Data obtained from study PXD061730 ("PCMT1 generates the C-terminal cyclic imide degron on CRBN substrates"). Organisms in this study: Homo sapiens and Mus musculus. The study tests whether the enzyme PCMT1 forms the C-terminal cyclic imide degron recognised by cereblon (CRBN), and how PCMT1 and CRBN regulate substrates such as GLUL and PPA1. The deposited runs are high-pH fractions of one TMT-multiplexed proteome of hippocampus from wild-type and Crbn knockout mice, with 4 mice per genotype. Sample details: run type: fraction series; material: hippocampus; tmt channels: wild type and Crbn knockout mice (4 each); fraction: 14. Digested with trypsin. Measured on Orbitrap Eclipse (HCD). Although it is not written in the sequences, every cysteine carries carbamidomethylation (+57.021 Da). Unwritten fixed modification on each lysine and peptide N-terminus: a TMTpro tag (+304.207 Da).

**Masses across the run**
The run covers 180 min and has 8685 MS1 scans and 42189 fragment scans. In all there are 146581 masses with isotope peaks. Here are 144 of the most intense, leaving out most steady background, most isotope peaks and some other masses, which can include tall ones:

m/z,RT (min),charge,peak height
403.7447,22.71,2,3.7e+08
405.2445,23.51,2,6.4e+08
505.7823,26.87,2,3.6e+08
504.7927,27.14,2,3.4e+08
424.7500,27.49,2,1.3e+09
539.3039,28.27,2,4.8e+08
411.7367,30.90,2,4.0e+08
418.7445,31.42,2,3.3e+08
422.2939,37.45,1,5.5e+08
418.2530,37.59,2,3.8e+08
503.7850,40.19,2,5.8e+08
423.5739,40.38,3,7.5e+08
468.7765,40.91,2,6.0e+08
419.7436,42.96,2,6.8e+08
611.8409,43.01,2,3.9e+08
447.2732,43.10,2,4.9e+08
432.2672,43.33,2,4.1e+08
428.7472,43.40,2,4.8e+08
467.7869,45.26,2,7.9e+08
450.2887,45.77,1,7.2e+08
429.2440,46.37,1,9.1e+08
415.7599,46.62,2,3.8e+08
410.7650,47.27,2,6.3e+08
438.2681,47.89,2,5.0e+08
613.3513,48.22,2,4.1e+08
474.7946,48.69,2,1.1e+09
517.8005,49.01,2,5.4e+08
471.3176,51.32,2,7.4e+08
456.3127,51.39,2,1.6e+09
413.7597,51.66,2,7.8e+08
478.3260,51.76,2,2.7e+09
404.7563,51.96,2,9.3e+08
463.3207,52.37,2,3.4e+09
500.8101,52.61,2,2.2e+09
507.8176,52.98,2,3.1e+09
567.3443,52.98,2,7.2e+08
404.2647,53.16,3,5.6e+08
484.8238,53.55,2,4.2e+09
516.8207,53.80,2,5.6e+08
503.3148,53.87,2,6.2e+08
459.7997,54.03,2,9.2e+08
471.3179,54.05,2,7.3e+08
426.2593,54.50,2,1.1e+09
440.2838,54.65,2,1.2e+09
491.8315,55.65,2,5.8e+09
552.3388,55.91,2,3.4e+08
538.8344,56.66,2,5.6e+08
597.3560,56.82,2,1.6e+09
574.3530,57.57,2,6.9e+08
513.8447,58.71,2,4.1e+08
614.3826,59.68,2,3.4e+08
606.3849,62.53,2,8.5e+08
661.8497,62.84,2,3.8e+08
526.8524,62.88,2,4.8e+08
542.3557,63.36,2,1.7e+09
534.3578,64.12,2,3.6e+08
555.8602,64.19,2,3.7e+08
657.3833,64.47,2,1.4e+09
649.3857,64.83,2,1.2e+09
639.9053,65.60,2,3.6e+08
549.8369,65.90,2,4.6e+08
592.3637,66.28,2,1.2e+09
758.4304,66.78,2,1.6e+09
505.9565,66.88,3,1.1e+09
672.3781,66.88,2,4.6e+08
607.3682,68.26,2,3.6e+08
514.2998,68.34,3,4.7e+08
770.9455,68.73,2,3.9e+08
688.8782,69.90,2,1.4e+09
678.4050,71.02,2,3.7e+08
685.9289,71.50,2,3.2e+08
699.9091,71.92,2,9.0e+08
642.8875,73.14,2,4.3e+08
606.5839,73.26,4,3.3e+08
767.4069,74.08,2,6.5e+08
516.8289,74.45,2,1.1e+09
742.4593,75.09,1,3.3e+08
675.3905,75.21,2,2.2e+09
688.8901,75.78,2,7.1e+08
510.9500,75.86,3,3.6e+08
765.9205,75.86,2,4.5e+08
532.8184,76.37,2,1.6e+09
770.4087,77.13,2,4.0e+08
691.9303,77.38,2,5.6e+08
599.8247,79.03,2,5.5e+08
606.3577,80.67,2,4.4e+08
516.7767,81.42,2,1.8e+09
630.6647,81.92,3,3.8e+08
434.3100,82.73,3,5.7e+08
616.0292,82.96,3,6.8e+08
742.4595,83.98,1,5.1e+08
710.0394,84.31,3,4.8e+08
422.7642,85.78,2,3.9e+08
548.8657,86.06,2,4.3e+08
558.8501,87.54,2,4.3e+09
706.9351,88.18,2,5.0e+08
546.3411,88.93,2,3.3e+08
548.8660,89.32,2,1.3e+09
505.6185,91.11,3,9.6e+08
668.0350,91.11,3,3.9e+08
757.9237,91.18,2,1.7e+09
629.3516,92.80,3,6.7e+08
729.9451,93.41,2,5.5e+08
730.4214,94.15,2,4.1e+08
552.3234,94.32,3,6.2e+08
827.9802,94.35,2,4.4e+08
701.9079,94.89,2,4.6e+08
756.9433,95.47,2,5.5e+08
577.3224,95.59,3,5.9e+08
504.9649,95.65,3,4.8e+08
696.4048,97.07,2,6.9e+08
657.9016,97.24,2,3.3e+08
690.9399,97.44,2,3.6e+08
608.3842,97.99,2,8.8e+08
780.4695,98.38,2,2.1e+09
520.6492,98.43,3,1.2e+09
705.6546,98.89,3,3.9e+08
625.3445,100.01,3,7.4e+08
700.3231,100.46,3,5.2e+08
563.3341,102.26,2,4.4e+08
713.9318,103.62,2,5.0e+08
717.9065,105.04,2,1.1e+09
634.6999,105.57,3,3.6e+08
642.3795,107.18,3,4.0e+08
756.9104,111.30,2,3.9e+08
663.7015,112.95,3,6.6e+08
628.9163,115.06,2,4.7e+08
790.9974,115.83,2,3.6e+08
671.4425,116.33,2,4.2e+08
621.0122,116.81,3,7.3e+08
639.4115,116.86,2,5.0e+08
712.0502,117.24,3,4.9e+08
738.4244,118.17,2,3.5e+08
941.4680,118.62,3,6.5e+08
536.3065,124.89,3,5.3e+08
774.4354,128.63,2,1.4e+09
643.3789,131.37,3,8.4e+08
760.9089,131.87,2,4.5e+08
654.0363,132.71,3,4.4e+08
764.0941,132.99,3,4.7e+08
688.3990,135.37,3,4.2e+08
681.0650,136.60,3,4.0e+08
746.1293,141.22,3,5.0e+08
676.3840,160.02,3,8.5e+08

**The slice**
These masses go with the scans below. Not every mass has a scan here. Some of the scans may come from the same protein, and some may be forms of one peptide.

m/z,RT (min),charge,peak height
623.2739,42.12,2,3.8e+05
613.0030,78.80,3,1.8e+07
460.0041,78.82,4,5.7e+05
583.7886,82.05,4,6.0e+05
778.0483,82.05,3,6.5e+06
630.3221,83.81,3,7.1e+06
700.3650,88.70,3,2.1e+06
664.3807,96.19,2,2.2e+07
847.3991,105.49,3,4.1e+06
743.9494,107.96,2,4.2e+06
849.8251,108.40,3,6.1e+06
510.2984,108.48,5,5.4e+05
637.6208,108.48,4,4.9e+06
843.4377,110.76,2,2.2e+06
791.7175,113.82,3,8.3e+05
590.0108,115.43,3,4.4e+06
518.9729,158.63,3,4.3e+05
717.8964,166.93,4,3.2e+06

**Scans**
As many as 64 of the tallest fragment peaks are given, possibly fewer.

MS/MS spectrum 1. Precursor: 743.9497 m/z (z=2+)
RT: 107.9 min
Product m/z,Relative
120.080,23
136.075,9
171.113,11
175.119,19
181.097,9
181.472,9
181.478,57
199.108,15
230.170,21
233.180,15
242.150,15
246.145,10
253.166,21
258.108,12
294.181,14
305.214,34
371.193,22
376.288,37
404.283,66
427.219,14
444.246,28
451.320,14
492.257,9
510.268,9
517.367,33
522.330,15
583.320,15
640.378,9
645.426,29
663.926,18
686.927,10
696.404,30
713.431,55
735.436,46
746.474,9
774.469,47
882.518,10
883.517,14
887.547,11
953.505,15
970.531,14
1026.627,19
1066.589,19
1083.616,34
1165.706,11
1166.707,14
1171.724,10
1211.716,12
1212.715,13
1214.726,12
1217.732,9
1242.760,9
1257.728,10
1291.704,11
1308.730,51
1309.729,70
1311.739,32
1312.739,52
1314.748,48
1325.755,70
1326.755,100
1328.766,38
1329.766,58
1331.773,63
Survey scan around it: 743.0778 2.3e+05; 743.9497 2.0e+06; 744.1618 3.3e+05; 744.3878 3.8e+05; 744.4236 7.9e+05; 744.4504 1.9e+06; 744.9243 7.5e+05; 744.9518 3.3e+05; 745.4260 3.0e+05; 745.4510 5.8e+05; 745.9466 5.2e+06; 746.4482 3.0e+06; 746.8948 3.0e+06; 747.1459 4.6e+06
Peptide: unidentified

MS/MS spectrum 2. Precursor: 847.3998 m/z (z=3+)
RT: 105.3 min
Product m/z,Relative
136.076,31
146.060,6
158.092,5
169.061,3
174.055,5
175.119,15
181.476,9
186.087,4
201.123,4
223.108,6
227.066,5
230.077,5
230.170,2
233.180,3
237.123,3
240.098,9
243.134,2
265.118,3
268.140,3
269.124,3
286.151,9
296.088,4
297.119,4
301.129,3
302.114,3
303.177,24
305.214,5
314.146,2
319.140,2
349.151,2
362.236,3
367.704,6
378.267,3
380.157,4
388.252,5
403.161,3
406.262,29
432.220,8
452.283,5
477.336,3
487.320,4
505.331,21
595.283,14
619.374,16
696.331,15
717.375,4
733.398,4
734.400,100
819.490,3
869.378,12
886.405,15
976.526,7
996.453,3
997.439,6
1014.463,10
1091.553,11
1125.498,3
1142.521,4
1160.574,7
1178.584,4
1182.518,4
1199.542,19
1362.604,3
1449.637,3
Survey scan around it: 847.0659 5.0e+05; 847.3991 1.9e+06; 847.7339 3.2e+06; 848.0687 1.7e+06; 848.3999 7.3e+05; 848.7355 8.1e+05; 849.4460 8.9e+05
Peptide: TVNDLEDSYGQQW(kyn)TYEQR
Probability: 90%
Source protein: Sodium/potassium-transporting ATPase subunit alpha-3 (Atp1a3, Q6PIC6)
Matched peaks: y1 at 175.119; y2 at 303.177; y3 at 432.220; y4 at 595.283; y5 at 696.331; y6 at 886.405; y7 at 1014.463; y8 at 1142.521; y9 at 1199.542; y10 at 1362.604; y11 at 1449.637; b1 at 406.262; b2 at 505.331; b3 at 619.374; b4 at 734.400; b6 at 976.526; b7 at 1091.553; b8 at 1178.584; y1-NH3 at 158.092; y2-NH3 at 286.151; y6-NH3 at 869.378; y7-H2O at 996.453; y7-NH3 at 997.439; y8-NH3 at 1125.498; y9-NH3 at 1182.518; b2-H2O at 487.320; b4-NH3 at 717.375; b8-H2O at 1160.574; a1 at 378.267; a2 at 477.336; GQ internal at 186.087; ND internal at 230.077; TY-CO internal at 237.123; LE internal at 243.134; TY internal at 265.118; GQQ internal at 314.146; QW(kyn) internal at 319.140; YGQ internal at 349.151; immonium Y at 136.076; tag ion at 305.214

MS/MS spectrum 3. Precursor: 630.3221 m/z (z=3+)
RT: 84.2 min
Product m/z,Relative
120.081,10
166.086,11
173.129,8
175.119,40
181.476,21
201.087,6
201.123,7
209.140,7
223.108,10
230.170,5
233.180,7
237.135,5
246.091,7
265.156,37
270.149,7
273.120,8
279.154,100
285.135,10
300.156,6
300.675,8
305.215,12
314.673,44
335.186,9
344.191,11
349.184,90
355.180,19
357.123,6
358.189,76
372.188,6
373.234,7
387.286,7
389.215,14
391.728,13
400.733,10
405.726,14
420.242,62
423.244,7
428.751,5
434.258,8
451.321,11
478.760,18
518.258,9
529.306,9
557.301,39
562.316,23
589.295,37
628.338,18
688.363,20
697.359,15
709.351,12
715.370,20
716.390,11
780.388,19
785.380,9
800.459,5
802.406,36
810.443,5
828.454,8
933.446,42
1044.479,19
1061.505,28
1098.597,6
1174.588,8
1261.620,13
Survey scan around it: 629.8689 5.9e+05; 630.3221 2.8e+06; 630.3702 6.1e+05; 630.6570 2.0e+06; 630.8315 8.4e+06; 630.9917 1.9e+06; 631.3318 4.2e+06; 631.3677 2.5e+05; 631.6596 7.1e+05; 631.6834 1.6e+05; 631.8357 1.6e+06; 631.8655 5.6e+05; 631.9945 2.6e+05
Peptide: DHASIQMNVAEVDR
Probability: 99%
Source protein: Small ribosomal subunit protein eS21 (Rps21, Q9CQR2)
Matched peaks: y1 at 175.119; y3 at 389.215; y4 at 518.258; y5 at 589.295; y6 at 688.363; y7 at 802.406; y8 at 933.446; y9 at 1061.505; y10 at 1174.588; y11 at 1261.620; b1 at 420.242; b2 at 557.301; b2(2+) at 279.154; b3 at 628.338; b3(2+) at 314.673; b4 at 715.370; b4(2+) at 358.189; b5 at 828.454; b6(2+) at 478.760; y2-NH3 at 273.120; y3-NH3 at 372.188; y7-NH3 at 785.380; y9-NH3 at 1044.479; b2-H2O(2+) at 270.149; b4-H2O at 697.359; b4-H2O(2+) at 349.184; b5-H2O at 810.443; b5-H2O(2+) at 405.726; a2 at 529.306; a5 at 800.459; SI-CO internal at 173.129; AE internal at 201.087; SI internal at 201.123; MN internal at 246.091; VAE internal at 300.156; tag ion at 305.215

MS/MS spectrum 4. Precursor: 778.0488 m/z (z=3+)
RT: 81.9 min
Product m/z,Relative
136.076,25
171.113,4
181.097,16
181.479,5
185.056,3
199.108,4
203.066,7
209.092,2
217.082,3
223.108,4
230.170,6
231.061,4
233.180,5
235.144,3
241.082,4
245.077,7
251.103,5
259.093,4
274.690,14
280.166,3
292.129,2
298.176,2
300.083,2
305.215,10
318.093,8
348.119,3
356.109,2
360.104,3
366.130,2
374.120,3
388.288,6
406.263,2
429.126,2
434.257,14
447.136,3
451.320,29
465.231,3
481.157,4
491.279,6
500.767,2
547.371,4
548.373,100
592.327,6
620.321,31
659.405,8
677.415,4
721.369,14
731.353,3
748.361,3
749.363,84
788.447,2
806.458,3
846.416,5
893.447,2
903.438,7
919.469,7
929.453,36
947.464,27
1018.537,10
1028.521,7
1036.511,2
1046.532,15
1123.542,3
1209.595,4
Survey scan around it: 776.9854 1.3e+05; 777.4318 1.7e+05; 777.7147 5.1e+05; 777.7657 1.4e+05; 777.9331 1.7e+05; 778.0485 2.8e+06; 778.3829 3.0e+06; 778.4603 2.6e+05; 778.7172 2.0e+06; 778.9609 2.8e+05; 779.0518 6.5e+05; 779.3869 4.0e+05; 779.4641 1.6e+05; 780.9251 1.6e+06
Peptide: EGEEPTVYSDDEEPK
Probability: 99%
Source protein: Membrane-associated progesterone receptor component 1 (Pgrmc1, O55022)
Matched peaks: y1 at 451.320; y2 at 548.373; y2(2+) at 274.690; y3 at 677.415; y4 at 806.458; y6 at 1036.511; y7 at 1123.542; b1 at 434.257; b2 at 491.279; b3 at 620.321; b4 at 749.363; b5 at 846.416; b6 at 947.464; b7 at 1046.532; b8 at 1209.595; y3-H2O at 659.405; y4-H2O at 788.447; b4-H2O at 731.353; b6-H2O at 929.453; b7-H2O at 1028.521; a1 at 406.263; a3 at 592.327; a4 at 721.369; a6 at 919.469; a7 at 1018.537; PT-CO internal at 171.113; PT-H2O internal at 181.097; SD-H2O internal at 185.056; PT internal at 199.108; SD internal at 203.066; DE-CO internal at 217.082; YS-CO internal at 223.108; DD internal at 231.061; EE-H2O internal at 241.082; DE internal at 245.077; YS internal at 251.103; EE internal at 259.093; PTV-H2O internal at 280.166; PTV internal at 298.176; SDD-H2O internal at 300.083; SDD internal at 318.093; YSD-H2O internal at 348.119; DEE-H2O internal at 356.109; DDE internal at 360.104; YSD internal at 366.130; DEE internal at 374.120; SDDE internal at 447.136; YSDD internal at 481.157; immonium Y at 136.076; tag ion at 305.215

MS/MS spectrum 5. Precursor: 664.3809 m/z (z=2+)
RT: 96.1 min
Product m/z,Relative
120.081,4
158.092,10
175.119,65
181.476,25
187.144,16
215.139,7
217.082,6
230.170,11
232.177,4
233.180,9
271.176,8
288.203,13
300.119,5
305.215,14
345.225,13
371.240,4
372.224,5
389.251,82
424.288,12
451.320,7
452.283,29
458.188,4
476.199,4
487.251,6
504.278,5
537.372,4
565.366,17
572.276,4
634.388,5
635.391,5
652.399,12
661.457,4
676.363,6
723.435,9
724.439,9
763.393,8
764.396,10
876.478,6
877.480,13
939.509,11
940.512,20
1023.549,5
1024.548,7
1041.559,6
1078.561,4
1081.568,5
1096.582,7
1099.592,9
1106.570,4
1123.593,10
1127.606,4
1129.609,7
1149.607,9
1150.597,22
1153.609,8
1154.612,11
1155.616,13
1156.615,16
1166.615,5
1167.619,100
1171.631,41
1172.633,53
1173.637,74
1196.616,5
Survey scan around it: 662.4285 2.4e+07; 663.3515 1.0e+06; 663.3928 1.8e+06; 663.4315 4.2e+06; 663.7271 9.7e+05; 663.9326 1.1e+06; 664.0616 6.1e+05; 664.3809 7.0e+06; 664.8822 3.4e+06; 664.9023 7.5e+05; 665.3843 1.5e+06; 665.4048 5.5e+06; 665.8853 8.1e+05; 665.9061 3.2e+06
Peptide: FISATDTIR
Probability: 99%
Source protein: Vacuolar protein sorting-associated protein 51 homolog (Vps51, Q3UVL4)
Matched peaks: y1 at 175.119; y2 at 288.203; y3 at 389.251; y4 at 504.278; y6 at 676.363; y7 at 763.393; y8 at 876.478; b1 at 452.283; b2 at 565.366; b3 at 652.399; b4 at 723.435; b6 at 939.509; y1-NH3 at 158.092; y2-NH3 at 271.176; y3-H2O at 371.240; y3-NH3 at 372.224; y4-NH3 at 487.251; b3-H2O at 634.388; a1 at 424.288; a2 at 537.372; immonium F at 120.081; tag ion at 305.215

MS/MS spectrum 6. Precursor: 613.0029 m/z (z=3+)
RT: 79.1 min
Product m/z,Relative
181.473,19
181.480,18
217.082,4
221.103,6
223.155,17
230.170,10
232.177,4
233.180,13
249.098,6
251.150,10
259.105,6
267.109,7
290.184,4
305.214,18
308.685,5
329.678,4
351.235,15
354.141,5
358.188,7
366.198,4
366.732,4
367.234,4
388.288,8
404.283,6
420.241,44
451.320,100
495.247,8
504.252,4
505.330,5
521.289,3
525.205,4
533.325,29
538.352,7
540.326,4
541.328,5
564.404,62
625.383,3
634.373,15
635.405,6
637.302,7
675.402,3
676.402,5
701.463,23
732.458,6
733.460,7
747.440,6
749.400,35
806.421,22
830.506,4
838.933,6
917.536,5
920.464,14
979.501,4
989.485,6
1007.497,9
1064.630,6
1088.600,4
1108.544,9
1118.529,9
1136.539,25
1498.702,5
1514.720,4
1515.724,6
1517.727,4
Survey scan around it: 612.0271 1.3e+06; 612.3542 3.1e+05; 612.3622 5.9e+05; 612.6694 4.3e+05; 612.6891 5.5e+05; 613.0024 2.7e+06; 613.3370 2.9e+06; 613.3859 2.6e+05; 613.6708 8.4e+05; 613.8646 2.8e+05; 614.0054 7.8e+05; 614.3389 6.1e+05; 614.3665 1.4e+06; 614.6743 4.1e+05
Peptide: DITDGNSEHLK
Probability: 99%
Source protein: Vesicular integral-membrane protein VIP36 (Lman2, Q9DBH5)
Matched peaks: y1 at 451.320; y2 at 564.404; y3 at 701.463; y3(2+) at 351.235; y4 at 830.506; y5 at 917.536; y7 at 1088.600; b1 at 420.241; b2 at 533.325; b3 at 634.373; b4 at 749.400; b5 at 806.421; b6 at 920.464; b7 at 1007.497; b8 at 1136.539; b9(2+) at 637.302; b7-H2O at 989.485; b8-H2O at 1118.529; a2 at 505.330; a7 at 979.501; a8 at 1108.544; TD internal at 217.082; HL-CO internal at 223.155; EH-H2O internal at 249.098; HL internal at 251.150; GNS internal at 259.105; EH internal at 267.109; SEH internal at 354.141; tag ion at 305.214

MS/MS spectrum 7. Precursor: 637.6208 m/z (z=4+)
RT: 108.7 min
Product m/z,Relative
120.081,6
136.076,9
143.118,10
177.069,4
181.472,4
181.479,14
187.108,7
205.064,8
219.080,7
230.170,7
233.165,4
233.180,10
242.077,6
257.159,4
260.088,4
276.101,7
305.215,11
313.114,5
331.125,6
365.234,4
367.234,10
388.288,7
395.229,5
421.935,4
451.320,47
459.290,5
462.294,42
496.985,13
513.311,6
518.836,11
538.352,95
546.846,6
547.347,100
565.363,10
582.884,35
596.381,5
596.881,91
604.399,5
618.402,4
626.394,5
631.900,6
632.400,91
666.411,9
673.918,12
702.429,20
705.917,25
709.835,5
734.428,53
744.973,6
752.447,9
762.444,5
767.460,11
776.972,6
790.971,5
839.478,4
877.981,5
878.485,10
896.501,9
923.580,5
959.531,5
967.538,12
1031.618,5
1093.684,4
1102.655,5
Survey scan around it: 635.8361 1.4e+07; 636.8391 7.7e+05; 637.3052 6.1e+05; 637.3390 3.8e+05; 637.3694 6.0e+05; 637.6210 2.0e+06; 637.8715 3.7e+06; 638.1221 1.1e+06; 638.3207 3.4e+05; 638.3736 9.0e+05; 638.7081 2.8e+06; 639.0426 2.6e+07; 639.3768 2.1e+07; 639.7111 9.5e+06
Peptide: KADIGVAM(ox)GIAGSDVSK
Probability: 99%
Source protein: Sodium/potassium-transporting ATPase subunit alpha-3 (Atp1a3, Q6PIC6) (or a close relative)
Matched peaks: y1 at 451.320; y2 at 538.352; y4 at 752.447; y5 at 839.478; y6 at 896.501; y7 at 967.538; b3 at 923.580; b3(2+) at 462.294; b4(2+) at 518.836; b5 at 1093.684; b5(2+) at 547.347; b6(2+) at 596.881; b7(2+) at 632.400; b8(2+) at 705.917; b9(2+) at 734.428; b10(2+) at 790.971; y6-H2O at 878.485; M(ox)G-CO internal at 177.069; VS internal at 187.108; M(ox)G internal at 205.064; AM(ox) internal at 219.080; GSD-H2O internal at 242.077; GSD internal at 260.088; AM(ox)G internal at 276.101; AGSD internal at 331.125; tag ion at 305.215

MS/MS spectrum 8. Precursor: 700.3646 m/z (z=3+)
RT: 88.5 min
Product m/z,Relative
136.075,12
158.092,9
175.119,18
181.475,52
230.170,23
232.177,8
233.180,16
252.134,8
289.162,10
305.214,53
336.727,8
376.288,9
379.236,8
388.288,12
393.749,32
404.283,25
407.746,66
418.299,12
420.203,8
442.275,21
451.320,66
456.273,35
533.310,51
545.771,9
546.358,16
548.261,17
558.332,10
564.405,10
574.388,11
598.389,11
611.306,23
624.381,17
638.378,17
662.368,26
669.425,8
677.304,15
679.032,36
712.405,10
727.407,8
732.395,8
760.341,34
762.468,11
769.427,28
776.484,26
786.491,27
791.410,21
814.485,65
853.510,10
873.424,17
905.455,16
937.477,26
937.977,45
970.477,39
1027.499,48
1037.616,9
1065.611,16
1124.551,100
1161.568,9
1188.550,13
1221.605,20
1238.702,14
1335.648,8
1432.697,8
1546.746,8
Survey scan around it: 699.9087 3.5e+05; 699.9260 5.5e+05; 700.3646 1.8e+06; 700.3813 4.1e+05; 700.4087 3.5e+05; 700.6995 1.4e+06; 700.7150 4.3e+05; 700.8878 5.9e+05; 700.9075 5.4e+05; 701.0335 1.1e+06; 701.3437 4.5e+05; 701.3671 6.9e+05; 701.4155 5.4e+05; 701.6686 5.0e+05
Peptide: R(me2)GGPGGPPGPLM(ox)EQMGGR
Probability: 55%
Source protein: RNA-binding protein EWS (Ewsr1, Q61545), if the peptide is right
Matched peaks: y1 at 175.119; y3 at 289.162; y4 at 420.203; y5 at 548.261; y6 at 677.304; y11 at 1188.550; b5(2+) at 379.236; b6 at 814.485; b6(2+) at 407.746; b7(2+) at 456.273; b9 at 1065.611; b9(2+) at 533.310; b11(2+) at 638.378; y1-NH3 at 158.092; y7-CH4SO at 760.341; y8-CH4SO at 873.424; y9-CH4SO at 970.477; y10-CH4SO at 1027.499; y11-CH4SO at 1124.551; y12-CH4SO at 1221.605; y14-CH4SO at 1335.648; y15-CH4SO at 1432.697; y17-CH4SO at 1546.746; a6 at 786.491; a9 at 1037.616; prec-CH4SO(3+) at 679.032; GPP internal at 252.134; tag ion at 305.214

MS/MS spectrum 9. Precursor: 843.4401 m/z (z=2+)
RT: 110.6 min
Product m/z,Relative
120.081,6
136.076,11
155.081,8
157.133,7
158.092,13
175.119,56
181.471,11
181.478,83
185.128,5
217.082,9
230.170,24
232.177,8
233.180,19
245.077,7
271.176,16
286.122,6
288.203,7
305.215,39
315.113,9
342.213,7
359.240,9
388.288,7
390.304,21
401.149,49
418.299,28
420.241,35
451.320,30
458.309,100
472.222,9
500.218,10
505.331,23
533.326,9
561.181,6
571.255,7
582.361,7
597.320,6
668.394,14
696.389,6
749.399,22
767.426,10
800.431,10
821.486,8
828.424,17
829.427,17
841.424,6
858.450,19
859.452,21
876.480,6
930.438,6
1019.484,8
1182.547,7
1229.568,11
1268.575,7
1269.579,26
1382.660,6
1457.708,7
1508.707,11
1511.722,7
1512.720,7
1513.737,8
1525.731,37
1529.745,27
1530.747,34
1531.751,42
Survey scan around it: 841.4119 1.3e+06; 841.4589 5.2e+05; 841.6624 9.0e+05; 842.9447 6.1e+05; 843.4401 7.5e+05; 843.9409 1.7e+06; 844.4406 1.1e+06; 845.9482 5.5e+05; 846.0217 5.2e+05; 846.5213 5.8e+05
Peptide: LSYCPGMDVALR
Probability: 99%
Source protein: Sodium/potassium-transporting ATPase subunit alpha-3 (Atp1a3, Q6PIC6)
Matched peaks: y1 at 175.119; y2 at 288.203; y3 at 359.240; y4 at 458.309; y8 at 858.450; y11 at 1268.575; b1 at 418.299; b2 at 505.331; b3 at 668.394; b4 at 828.424; y1-NH3 at 158.092; y2-NH3 at 271.176; y3-NH3 at 342.213; y8-NH3 at 841.424; a1 at 390.304; a4 at 800.431; PGM internal at 286.122; CPG internal at 315.113; PGMD internal at 401.149; PGMDV internal at 500.218; PGMDVA internal at 571.255; immonium Y at 136.076; tag ion at 305.215; b4+i at 829.427

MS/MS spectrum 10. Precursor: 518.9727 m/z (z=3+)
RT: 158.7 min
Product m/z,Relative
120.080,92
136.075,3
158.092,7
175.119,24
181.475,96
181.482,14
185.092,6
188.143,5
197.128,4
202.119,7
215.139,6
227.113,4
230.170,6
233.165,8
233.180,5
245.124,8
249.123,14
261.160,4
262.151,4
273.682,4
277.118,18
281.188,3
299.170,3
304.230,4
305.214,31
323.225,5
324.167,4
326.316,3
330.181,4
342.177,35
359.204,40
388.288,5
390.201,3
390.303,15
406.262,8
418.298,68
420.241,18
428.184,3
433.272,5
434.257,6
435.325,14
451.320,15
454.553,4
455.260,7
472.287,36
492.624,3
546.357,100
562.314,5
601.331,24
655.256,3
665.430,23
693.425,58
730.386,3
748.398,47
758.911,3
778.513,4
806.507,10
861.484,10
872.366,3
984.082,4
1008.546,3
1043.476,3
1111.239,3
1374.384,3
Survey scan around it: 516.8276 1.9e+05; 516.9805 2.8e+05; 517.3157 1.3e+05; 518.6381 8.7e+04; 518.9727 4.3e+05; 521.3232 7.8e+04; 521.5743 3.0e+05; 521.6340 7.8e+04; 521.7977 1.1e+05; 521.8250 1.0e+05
Peptide: LQFLFELPSR with an M+1 precursor
Probability: 99%
Source protein: Vacuolar protein sorting-associated protein 51 homolog (Vps51, Q3UVL4)
Matched peaks: y1 at 175.119; y2 at 262.151; y3 at 359.204; y4 at 472.287; y5 at 601.331; y6 at 748.398; y7 at 861.484; y8 at 1008.546; b1 at 418.298; b2 at 546.357; b3 at 693.425; b4 at 806.507; y1-NH3 at 158.092; y2-NH3 at 245.124; y3-NH3 at 342.177; y4-NH3 at 455.260; y6-H2O at 730.386; a1 at 390.303; a3 at 665.430; a4 at 778.513; PS internal at 185.092; FL-CO internal at 233.165; FE-CO internal at 249.123; FL internal at 261.160; FE internal at 277.118; LFE internal at 390.201; immonium F at 120.080; tag ion at 305.214

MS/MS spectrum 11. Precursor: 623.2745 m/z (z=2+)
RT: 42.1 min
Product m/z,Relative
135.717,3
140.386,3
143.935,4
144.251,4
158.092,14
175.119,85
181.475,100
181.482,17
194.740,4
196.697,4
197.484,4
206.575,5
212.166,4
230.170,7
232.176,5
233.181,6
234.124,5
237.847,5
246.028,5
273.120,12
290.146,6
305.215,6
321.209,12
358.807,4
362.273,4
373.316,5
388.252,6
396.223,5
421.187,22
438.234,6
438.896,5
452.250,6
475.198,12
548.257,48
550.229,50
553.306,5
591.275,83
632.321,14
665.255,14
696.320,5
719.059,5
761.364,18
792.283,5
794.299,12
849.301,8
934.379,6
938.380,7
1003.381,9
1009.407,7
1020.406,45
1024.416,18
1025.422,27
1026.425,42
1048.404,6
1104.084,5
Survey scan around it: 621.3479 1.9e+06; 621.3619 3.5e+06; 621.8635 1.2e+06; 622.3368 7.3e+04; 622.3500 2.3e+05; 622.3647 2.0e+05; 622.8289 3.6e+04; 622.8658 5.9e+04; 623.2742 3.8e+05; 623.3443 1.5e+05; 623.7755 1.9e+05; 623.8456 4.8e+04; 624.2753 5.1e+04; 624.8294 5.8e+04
Peptide: M(ox)EDEMDR
Probability: 99%
Source protein: Vacuolar protein sorting-associated protein 51 homolog (Vps51, Q3UVL4)
Matched peaks: y1 at 175.119; y2 at 290.146; y3 at 421.187; y4 at 550.229; y5 at 665.255; y6 at 794.299; b1 at 452.250; b3 at 696.320; y1-NH3 at 158.092; y2-NH3 at 273.120; b3-CH4SO at 632.321; b4-CH4SO at 761.364; prec-CH4SO(2+) at 591.275; tag ion at 305.215

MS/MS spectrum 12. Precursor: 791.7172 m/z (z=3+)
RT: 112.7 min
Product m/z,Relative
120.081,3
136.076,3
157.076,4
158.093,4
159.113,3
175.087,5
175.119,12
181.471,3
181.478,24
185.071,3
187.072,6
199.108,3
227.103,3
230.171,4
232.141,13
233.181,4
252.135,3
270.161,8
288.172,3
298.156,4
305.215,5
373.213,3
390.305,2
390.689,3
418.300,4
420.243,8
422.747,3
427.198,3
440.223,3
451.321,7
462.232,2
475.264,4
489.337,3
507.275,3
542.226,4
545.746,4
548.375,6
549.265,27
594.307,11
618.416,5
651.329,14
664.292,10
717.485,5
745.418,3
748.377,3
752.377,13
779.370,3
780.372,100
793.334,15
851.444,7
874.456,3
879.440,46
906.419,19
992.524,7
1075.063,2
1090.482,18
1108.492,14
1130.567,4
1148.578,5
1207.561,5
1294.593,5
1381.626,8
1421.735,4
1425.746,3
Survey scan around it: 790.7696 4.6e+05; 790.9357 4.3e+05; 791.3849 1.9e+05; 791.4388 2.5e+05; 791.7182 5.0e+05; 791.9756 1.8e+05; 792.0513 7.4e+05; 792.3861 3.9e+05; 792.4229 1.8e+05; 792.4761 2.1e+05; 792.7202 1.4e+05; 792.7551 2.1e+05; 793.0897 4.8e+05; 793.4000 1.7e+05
Peptide: no reliable match

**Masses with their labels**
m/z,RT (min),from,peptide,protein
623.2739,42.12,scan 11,M(ox)EDEMDR,Vps51
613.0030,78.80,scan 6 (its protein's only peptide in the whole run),DITDGNSEHLK,Lman2 (rests on one peptide)
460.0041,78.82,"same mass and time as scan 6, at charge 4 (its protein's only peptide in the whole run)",DITDGNSEHLK,Lman2 (rests on one peptide)
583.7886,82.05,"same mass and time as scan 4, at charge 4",EGEEPTVYSDDEEPK,Pgrmc1
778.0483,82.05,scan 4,EGEEPTVYSDDEEPK,Pgrmc1
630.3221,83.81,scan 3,DHASIQMNVAEVDR,Rps21
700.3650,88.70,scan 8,R(me2)GGPGGPPGPLM(ox)EQMGGR (uncertain),"Ewsr1, if the peptide is right"
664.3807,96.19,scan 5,FISATDTIR,Vps51
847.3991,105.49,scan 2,TVNDLEDSYGQQW(kyn)TYEQR,Atp1a3
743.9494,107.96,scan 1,unassigned,-
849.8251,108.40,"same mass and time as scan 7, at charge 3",KADIGVAM(ox)GIAGSDVSK,Atp1a3 (or a close relative)
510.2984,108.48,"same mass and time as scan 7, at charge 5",KADIGVAM(ox)GIAGSDVSK,Atp1a3 (or a close relative)
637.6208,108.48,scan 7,KADIGVAM(ox)GIAGSDVSK,Atp1a3 (or a close relative)
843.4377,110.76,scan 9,LSYCPGMDVALR,Atp1a3
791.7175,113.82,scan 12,unassigned,-
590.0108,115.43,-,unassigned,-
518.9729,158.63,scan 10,LQFLFELPSR with an M+1 precursor,Vps51
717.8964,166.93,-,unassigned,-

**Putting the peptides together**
- Scans 2, 7 and 9: 3 peptides of Sodium/potassium-transporting ATPase subunit alpha-3 (Atp1a3, Q6PIC6). These scans cover residues 717-733, 884-901 and 958-969 of its 1013 residues. 1 of the peptides could also come from a close relative.
- Scans 5, 10 and 11: 3 peptides of Vacuolar protein sorting-associated protein 51 homolog (Vps51, Q3UVL4). These scans cover residues 115-123, 132-138 and 177-186 of its 782 residues.